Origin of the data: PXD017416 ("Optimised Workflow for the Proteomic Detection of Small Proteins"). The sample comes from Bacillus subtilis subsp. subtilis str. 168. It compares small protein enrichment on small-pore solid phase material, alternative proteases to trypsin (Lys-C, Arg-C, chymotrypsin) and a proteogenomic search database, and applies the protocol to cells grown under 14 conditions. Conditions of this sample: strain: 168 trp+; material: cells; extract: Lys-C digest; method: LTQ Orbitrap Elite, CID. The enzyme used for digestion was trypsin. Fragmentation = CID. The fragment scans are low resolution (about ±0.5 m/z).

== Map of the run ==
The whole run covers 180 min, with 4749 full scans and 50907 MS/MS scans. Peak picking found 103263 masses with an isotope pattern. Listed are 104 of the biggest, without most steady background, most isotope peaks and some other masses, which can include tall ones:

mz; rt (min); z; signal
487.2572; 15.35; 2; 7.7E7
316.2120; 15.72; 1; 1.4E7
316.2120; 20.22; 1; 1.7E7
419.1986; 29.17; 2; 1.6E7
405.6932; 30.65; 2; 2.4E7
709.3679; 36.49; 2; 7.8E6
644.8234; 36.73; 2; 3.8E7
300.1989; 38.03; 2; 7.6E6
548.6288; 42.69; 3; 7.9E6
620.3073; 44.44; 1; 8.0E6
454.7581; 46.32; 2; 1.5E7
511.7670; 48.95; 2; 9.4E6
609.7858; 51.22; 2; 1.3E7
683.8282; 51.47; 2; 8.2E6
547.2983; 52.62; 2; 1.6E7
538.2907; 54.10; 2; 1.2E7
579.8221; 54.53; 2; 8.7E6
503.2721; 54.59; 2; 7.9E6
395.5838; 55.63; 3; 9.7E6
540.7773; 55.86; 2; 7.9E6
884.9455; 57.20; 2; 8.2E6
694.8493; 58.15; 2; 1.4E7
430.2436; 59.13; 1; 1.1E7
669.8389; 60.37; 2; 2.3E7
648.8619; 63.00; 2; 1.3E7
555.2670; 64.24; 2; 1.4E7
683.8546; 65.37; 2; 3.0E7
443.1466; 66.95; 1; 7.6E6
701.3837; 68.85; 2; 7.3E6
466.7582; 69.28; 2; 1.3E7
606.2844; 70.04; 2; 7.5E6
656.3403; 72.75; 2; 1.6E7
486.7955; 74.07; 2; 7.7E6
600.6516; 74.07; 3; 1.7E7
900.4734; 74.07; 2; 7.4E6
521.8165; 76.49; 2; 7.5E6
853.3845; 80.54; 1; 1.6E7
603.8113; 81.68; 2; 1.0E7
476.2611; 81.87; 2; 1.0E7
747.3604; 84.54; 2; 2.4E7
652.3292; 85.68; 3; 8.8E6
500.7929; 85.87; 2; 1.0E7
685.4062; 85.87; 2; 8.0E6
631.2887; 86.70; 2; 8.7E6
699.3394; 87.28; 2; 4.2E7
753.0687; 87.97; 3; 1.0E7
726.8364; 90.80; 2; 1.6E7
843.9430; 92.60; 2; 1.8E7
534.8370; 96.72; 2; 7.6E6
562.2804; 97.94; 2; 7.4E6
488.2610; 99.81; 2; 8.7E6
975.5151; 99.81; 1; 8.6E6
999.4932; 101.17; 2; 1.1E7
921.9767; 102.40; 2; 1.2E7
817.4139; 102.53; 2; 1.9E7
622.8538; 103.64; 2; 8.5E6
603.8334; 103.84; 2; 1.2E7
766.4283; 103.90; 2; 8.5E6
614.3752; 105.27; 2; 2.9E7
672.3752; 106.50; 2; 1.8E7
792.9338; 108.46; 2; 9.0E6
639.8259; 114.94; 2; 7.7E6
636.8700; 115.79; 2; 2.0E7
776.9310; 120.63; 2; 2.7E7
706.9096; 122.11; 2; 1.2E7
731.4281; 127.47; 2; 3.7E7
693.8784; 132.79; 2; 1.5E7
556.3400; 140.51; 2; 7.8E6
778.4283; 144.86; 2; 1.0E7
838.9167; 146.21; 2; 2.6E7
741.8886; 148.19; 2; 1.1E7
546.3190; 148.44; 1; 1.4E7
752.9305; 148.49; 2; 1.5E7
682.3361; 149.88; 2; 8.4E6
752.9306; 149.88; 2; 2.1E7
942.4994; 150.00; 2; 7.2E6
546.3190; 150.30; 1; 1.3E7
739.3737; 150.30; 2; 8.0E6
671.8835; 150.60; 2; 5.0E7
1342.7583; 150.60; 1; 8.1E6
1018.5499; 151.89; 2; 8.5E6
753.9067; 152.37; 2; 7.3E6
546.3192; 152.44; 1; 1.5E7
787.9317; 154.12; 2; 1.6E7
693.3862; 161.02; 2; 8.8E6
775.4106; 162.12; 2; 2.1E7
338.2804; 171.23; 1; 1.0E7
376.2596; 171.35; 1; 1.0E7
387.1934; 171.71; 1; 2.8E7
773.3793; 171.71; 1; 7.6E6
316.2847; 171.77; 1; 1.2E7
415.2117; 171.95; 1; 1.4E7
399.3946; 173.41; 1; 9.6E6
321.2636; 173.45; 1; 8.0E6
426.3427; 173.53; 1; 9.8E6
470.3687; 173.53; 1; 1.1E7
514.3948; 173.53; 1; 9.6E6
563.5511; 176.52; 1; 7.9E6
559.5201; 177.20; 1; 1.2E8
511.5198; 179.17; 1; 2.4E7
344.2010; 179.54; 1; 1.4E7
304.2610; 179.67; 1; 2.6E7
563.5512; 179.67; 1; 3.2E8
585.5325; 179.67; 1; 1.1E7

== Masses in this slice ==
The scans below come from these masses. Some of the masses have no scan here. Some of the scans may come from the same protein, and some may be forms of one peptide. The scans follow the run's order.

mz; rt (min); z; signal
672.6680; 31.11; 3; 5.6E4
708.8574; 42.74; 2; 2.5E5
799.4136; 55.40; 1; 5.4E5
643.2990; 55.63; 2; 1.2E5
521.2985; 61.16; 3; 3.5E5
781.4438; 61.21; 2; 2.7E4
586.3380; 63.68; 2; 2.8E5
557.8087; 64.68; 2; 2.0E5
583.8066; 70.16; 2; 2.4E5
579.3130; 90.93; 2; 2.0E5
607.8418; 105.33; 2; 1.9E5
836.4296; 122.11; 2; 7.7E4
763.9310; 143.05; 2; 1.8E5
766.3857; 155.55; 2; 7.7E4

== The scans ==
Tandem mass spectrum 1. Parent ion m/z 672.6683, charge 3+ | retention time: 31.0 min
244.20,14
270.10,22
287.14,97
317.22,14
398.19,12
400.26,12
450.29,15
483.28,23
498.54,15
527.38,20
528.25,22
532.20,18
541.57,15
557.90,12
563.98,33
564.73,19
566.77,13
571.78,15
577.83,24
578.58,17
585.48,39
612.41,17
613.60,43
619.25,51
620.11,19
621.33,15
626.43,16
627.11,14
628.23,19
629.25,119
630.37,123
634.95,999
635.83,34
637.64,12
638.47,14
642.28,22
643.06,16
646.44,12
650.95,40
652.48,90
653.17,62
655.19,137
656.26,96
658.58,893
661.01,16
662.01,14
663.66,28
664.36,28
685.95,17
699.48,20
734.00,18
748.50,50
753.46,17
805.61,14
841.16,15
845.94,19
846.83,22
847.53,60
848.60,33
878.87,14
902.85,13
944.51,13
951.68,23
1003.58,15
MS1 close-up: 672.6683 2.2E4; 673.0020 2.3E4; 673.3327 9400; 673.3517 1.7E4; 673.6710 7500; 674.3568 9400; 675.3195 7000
Call: [Carbamyl]-APNGQHVHEGVVESGTVQK - fairly confident, 85%
Protein: Alanine--tRNA ligase (alaS, O34526)
Marked peaks: {"483.28": "a5", "585.48": "b11^2", "619.25": "y6", "620.11": "y6 M+1", "630.37": "b6-H2O", "634.95": "b12^2 or y18^3", "748.50": "y7", "847.53": "y8", "848.60": "y8 M+1", "951.68": "y18^2"}

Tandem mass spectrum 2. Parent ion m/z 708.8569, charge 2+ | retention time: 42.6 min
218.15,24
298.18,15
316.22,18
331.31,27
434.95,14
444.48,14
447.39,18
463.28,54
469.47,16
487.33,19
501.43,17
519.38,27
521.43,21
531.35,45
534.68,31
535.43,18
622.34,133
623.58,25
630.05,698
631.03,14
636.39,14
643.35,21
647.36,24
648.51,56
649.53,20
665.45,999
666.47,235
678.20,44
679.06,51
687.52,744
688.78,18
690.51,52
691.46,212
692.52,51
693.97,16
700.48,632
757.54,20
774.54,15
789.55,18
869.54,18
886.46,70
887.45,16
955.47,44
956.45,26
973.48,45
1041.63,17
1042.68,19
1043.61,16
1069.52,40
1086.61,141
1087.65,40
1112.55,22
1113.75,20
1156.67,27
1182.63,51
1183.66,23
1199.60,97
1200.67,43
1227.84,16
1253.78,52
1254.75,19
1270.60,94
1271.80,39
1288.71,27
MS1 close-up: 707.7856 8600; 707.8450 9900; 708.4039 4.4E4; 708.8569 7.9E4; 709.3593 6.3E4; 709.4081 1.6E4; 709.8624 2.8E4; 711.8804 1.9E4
Call: [Carbamyl]-DAQRENESLLAK - fairly confident, 85%
Protein: Alanine--tRNA ligase (alaS, O34526)
Marked peaks: {"218.15": "y2", "331.31": "y3", "521.43": "y9-H2O^2", "531.35": "y5", "630.05": "y11^2", "643.35": "b5", "955.47": "b8-H2O", "973.48": "b8", "1069.52": "b9-NH3", "1086.61": "b9", "1087.65": "b9 M+1", "1182.63": "b10-NH3", "1183.66": "b10-NH3 M+1", "1199.60": "b10", "1200.67": "b10 M+1", "1270.60": "b11"}

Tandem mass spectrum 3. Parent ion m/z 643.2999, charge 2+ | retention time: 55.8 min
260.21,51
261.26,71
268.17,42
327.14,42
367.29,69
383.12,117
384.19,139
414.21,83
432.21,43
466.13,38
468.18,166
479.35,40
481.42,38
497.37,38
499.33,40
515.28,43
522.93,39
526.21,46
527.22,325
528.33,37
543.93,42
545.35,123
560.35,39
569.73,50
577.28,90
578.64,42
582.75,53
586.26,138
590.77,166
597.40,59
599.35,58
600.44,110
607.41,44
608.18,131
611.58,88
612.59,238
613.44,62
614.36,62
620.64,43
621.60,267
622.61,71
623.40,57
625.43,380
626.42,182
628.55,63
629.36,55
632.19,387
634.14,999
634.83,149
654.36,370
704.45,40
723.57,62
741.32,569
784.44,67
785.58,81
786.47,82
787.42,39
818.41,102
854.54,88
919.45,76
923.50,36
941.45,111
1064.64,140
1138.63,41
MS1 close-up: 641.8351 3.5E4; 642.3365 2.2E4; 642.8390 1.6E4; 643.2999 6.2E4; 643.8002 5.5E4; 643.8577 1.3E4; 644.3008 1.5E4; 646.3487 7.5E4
Call: [Carbamyl]-ATESISGETYGK - fairly confident, 90%
Protein: Alanine--tRNA ligase (alaS, O34526)
Marked peaks: {"327.14": "b3-H2O", "367.29": "y3", "414.21": "b4-H2O", "432.21": "b4", "468.18": "y4", "527.22": "b5-H2O", "528.33": "b5-H2O M+1", "545.35": "b5", "577.28": "y11-H2O^2", "586.26": "y11^2", "597.40": "y5", "614.36": "b6-H2O", "632.19": "b6", "634.14": "p-H2O^2", "654.36": "y6", "741.32": "y7", "818.41": "b8", "854.54": "y8", "919.45": "b9", "923.50": "y9-H2O", "941.45": "y9", "1064.64": "b10-H2O"}

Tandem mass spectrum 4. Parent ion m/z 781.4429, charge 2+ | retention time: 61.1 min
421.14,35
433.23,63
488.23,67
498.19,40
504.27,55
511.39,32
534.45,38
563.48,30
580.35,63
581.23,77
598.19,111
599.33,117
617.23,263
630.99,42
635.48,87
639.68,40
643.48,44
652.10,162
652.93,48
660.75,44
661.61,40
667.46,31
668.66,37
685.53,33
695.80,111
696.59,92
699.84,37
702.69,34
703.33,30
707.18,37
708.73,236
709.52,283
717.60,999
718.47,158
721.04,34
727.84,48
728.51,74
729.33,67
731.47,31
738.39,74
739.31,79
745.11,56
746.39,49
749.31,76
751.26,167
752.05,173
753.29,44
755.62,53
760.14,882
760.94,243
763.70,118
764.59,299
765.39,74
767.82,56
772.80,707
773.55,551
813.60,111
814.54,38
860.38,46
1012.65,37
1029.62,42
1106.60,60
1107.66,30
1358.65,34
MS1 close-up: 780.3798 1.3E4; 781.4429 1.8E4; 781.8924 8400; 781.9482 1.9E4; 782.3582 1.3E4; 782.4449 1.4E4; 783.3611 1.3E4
Call: [Carbamyl]-GYLRSEQAVVRIK - leaning, 65%
Protein: Alanine--tRNA ligase (alaS, O34526), if the peptide is right
Marked peaks: {"652.10": "b11^2", "667.46": "y6-H2O", "685.53": "y6", "708.73": "b12^2", "749.31": "b6", "772.80": "p-H2O^2", "813.60": "y7", "814.54": "y7 M+1", "860.38": "b7-NH3", "1012.65": "y9-NH3"}

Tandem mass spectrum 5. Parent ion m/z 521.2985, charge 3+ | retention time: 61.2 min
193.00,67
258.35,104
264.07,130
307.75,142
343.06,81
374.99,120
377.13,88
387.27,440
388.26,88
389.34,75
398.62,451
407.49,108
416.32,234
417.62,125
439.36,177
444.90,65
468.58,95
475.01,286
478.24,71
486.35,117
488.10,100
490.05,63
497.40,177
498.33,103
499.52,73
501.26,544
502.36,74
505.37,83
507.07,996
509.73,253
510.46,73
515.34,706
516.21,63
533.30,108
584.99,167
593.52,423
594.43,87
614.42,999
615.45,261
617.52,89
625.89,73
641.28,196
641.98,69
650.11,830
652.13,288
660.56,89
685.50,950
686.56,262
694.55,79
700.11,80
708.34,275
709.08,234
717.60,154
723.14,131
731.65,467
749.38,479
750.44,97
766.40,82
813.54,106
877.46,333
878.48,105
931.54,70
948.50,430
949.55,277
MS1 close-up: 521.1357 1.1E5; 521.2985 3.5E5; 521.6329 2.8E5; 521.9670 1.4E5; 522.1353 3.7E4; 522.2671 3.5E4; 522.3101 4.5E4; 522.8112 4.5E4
Call: [Carbamyl]-GYLRSEQAVVRIK - fairly confident, 85%
Protein: Alanine--tRNA ligase (alaS, O34526)
Marked peaks: {"258.35": "y4^2 or b4-H2O^2", "264.07": "b2", "307.75": "y5^2", "377.13": "b3", "407.49": "y7^2", "416.32": "y3", "439.36": "b7^2", "475.01": "b8^2", "497.40": "y4-H2O", "533.30": "b4", "593.52": "y10^2", "614.42": "y5", "615.45": "y5 M+1", "650.11": "y11^2", "652.13": "b11^2", "685.50": "y6", "686.56": "y6 M+1", "708.34": "b12^2", "731.65": "y12^2", "749.38": "b6", "750.44": "b6 M+1", "813.54": "y7", "877.46": "b7", "878.48": "b7 M+1", "931.54": "b8-NH3", "948.50": "b8", "949.55": "b8 M+1"}

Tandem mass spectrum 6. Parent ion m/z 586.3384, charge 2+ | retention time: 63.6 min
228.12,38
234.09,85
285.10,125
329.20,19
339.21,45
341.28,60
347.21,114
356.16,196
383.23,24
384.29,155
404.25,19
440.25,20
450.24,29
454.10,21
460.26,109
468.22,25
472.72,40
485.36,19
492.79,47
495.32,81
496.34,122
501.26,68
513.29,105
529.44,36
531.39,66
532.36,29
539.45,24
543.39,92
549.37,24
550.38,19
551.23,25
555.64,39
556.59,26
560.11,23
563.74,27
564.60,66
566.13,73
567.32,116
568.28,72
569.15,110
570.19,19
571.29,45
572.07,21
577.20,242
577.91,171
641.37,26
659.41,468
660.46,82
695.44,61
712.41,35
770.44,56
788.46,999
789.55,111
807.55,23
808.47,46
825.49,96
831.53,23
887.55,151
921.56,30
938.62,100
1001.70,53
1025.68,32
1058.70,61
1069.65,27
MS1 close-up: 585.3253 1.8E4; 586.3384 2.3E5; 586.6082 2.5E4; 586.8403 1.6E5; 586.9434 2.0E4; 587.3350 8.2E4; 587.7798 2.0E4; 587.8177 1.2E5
Call: LGNVEAGAILSK - confident, 99%
Protein: Alanine--tRNA ligase (alaS, O34526)
Marked peaks: {"234.09": "y2", "285.10": "b3", "329.20": "y3-H2O", "347.21": "y3", "356.16": "a4", "384.29": "b4", "460.26": "y4", "495.32": "b5-H2O", "496.34": "b5-NH3", "501.26": "y10^2", "513.29": "b5", "531.39": "y5", "532.36": "y5 M+1", "567.32": "b6-NH3", "571.29": "y6-NH3", "577.20": "p-H2O^2", "659.41": "y7", "660.46": "y7 M+1", "695.44": "b8-NH3", "712.41": "b8", "770.44": "y8-H2O", "788.46": "y8", "789.55": "y8 M+1", "807.55": "b9-H2O", "808.47": "b9-NH3", "825.49": "b9", "887.55": "y9", "921.56": "b10-NH3", "938.62": "b10", "1001.70": "y10", "1025.68": "b11", "1058.70": "y11"}

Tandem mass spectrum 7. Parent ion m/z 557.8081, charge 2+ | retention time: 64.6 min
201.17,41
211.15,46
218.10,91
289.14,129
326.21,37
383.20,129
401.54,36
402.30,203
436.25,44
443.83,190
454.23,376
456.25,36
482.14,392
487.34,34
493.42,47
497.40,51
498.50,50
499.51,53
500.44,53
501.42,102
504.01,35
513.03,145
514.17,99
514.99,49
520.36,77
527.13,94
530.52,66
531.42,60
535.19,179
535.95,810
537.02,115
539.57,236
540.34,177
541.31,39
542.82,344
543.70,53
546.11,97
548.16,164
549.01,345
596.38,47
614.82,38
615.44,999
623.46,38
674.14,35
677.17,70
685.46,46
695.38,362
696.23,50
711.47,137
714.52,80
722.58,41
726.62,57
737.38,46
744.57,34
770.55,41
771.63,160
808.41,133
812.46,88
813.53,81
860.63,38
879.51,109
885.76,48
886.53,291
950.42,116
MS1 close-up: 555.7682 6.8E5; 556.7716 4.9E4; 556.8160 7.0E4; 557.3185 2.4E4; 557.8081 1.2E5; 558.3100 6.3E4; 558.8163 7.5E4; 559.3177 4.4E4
Call: EVDGVNVLAAK - confident, 99%
Protein: Alanine--tRNA ligase (alaS, O34526)
Marked peaks: {"211.15": "b2-H2O", "218.10": "y2", "289.14": "y3", "326.21": "b3-H2O", "383.20": "b4-H2O", "402.30": "y4", "443.83": "y9^2", "493.42": "y10^2", "501.42": "y5", "549.01": "p-H2O^2", "596.38": "b6-H2O", "615.44": "y6", "695.38": "b7-H2O", "696.23": "b7-H2O M+1", "714.52": "y7", "771.63": "y8", "808.41": "b8-H2O", "879.51": "b9-H2O", "886.53": "y9"}

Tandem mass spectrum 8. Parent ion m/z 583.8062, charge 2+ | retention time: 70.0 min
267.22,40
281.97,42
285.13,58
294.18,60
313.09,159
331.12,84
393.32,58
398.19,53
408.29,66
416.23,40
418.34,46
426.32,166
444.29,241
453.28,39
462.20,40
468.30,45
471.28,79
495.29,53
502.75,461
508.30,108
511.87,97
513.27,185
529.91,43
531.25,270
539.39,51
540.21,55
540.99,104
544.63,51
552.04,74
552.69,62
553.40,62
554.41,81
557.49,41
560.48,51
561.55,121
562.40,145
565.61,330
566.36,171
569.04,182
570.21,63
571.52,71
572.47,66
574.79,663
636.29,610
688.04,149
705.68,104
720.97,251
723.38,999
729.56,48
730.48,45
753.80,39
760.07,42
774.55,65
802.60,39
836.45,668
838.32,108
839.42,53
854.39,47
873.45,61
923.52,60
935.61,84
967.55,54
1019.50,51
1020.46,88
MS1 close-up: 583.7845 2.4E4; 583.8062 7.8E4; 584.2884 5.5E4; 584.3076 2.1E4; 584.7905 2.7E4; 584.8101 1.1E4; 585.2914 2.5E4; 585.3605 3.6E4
Call: GSSVISGADVFK - confident, 99%
Protein: Alanine--tRNA ligase (alaS, O34526)
Marked peaks: {"294.18": "y2", "313.09": "b4-H2O", "331.12": "b4", "393.32": "y3", "416.23": "a5", "426.32": "b5-H2O", "444.29": "b5", "468.30": "y9^2", "502.75": "y10-H2O^2", "508.30": "y4", "511.87": "y10^2", "513.27": "b6-H2O", "531.25": "b6", "574.79": "p-H2O^2", "636.29": "y6", "723.38": "y7", "836.45": "y8", "873.45": "b10", "935.61": "y9", "1020.46": "b11"}

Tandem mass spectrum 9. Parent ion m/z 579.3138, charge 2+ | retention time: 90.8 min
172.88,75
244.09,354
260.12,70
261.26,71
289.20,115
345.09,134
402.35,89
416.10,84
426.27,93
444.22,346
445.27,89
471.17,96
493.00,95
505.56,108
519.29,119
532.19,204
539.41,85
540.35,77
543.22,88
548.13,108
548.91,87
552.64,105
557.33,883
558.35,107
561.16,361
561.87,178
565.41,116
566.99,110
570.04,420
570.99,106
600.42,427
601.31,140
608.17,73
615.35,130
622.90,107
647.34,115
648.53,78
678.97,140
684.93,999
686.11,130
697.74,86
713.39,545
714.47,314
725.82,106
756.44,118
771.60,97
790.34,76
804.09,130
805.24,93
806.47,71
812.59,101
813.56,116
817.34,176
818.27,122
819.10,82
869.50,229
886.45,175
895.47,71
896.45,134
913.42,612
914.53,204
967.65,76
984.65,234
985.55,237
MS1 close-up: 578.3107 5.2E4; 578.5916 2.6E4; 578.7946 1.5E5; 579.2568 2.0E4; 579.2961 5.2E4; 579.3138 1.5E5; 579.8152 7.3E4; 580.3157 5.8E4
Against scan 7, this peptide measures about 43.01 Da heavier. Shared peaks include that scan's y3, y4, y6, y7, y8 and y9.
Call: [Carbamyl]-EVDGVNVLAAK - leaning, 80%
Protein: Alanine--tRNA ligase (alaS, O34526), if the peptide is right
Marked peaks: {"244.09": "a2", "289.20": "y3", "402.35": "y4", "416.10": "a4", "444.22": "b4", "445.27": "b4 M+1", "543.22": "b5", "570.04": "p-H2O^2", "615.35": "y6", "714.47": "y7", "756.44": "b7", "771.60": "y8", "869.50": "b8 or y9-NH3", "886.45": "y9", "967.65": "y10-H2O", "985.55": "y10"}

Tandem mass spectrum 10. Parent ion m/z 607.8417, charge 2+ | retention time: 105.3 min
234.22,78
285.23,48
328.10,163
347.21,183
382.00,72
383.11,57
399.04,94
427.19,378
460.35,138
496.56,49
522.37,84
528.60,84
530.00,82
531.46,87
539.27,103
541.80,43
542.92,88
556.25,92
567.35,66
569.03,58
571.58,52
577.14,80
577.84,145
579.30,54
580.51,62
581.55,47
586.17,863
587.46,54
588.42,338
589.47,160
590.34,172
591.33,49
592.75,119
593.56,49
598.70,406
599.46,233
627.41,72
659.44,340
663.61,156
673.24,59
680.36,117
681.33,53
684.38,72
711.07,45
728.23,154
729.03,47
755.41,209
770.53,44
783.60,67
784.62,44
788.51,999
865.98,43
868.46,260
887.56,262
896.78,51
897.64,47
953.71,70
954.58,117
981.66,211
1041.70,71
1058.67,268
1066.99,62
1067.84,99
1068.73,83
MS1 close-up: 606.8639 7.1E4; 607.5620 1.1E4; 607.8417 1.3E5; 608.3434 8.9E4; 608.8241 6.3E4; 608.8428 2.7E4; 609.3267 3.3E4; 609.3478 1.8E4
Relative to scan 6, this peptide measures about 43.01 Da heavier. The peaks in common include scan 6's y2, y3, y4, y5, y7, y8, y9 and y11. Moved by the same mass: that scan's b3 to 328.10, b4 to 427.19, b5 to 556.25, b8 to 755.41, b9 to 868.46.
Call: [Carbamyl]-LGNVEAGAILSK - fairly confident, 90%
Protein: Alanine--tRNA ligase (alaS, O34526)
Marked peaks: {"234.22": "y2", "328.10": "b3", "347.21": "y3", "427.19": "b4", "460.35": "y4", "530.00": "y11^2", "531.46": "y5", "539.27": "b5-NH3", "556.25": "b5", "588.42": "y6", "589.47": "y6 M+1", "598.70": "p-H2O^2", "627.41": "b6", "659.44": "y7", "684.38": "b7", "755.41": "b8", "770.53": "y8-H2O", "788.51": "y8", "868.46": "b9", "887.56": "y9", "981.66": "b10", "1058.67": "y11"}

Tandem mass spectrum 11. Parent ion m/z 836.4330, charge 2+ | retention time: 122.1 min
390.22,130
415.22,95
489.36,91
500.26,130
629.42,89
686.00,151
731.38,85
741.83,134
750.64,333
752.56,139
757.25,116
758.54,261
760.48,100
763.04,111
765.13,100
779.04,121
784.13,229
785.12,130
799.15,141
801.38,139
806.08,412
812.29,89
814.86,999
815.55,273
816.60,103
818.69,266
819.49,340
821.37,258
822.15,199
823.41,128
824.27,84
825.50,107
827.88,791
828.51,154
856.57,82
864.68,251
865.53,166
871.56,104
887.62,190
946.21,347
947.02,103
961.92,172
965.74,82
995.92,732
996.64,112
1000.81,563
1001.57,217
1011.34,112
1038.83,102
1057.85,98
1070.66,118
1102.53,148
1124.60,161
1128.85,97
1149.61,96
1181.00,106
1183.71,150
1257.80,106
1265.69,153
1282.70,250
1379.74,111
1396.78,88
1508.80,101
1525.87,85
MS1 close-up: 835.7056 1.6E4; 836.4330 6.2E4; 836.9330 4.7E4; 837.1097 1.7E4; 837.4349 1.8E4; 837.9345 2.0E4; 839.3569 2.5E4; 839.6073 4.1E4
Call: [Carbamyl]-EELEQIERIVNEK - fairly confident, 85%
Protein: Alanine--tRNA ligase (alaS, O34526)
Marked peaks: {"390.22": "y3", "415.22": "b3", "489.36": "y4", "629.42": "y10^2", "686.00": "y11^2", "750.64": "y12^2", "758.54": "y6", "827.88": "p-H2O^2", "887.62": "y7", "1000.81": "y8", "1070.66": "b8", "1128.85": "y9", "1183.71": "b9", "1257.80": "y10", "1265.69": "b10-NH3", "1282.70": "b10", "1379.74": "b11-NH3", "1396.78": "b11", "1508.80": "b12-NH3", "1525.87": "b12"}

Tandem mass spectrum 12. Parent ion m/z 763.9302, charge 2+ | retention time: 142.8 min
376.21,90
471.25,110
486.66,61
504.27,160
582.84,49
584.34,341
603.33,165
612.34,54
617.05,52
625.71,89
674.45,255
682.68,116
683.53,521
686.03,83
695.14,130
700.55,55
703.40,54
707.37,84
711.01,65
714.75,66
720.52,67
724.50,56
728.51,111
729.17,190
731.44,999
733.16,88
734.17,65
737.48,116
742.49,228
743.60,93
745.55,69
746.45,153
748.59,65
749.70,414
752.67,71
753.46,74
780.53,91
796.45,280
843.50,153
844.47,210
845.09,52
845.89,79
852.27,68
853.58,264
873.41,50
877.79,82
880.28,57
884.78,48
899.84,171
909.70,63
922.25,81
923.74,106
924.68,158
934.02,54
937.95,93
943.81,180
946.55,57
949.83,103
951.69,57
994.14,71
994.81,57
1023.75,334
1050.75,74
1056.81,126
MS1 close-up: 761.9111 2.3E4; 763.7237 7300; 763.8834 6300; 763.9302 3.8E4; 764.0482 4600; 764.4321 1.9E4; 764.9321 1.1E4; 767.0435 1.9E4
Call: [Carbamyl]-LGSAVIVLGAVQNDK - fairly confident, 90%
Protein: Alanine--tRNA ligase (alaS, O34526)
Marked peaks: {"376.21": "y3", "471.25": "b5", "504.27": "y4", "584.34": "b6", "603.33": "y5", "674.45": "y6", "683.53": "b7", "686.03": "y14^2", "731.44": "y7", "796.45": "b8", "844.47": "y8", "853.58": "b9", "924.68": "b10", "943.81": "y9", "1023.75": "b11", "1056.81": "y10"}

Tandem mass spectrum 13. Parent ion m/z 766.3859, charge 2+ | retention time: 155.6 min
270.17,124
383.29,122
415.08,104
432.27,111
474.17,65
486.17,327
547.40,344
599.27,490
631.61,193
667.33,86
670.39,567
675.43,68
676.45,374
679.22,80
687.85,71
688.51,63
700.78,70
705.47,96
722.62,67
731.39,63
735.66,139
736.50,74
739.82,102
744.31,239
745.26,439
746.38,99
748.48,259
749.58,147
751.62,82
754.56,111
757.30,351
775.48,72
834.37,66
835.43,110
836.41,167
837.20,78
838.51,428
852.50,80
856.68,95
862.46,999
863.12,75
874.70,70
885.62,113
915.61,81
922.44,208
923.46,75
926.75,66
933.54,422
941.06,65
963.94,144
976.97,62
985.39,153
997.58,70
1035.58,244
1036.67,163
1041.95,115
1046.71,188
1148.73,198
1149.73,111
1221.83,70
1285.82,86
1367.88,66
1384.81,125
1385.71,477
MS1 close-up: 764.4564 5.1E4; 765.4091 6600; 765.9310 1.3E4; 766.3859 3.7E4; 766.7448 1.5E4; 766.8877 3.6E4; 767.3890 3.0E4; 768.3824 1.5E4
Call: [Carbamyl]-LEEALASVEDWVK - fairly confident, 90%
Protein: Alanine--tRNA ligase (alaS, O34526)
Marked peaks: {"415.08": "b3", "432.27": "y3", "486.17": "b4", "547.40": "y4", "599.27": "b5", "670.39": "b6", "676.45": "y5", "688.51": "y12^2", "775.48": "y6", "838.51": "b8-H2O", "856.68": "b8", "862.46": "y7", "933.54": "y8", "985.39": "b9", "1046.71": "y9", "1367.88": "b12-H2O", "1385.71": "b12"}

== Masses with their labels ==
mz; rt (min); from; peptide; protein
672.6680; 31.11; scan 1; [Carbamyl]-APNGQHVHEGVVESGTVQK; alaS
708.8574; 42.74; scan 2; [Carbamyl]-DAQRENESLLAK; alaS
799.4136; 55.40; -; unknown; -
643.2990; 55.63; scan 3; [Carbamyl]-ATESISGETYGK; alaS
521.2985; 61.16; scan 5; [Carbamyl]-GYLRSEQAVVRIK; alaS
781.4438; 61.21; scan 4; [Carbamyl]-GYLRSEQAVVRIK (uncertain); alaS, if the peptide is right
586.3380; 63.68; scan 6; LGNVEAGAILSK; alaS
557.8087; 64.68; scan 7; EVDGVNVLAAK; alaS
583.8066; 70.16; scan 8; GSSVISGADVFK; alaS
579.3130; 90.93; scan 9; [Carbamyl]-EVDGVNVLAAK (uncertain); alaS, if the peptide is right
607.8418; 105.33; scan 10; [Carbamyl]-LGNVEAGAILSK; alaS
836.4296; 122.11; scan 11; [Carbamyl]-EELEQIERIVNEK; alaS
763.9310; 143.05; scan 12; [Carbamyl]-LGSAVIVLGAVQNDK; alaS
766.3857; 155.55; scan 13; [Carbamyl]-LEEALASVEDWVK; alaS

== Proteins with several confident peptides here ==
- Scans 1, 2, 3, 5, 6, 7, 8, 10, 11, 12 and 13: 10 peptides of Alanine--tRNA ligase (alaS, O34526). These scans cover residues 256-267, 383-394, 511-523, 528-546, 609-621, 743-766, 769-779, 799-813 and 863-875 of its 878 residues. Scans 4 and 9 may belong here too.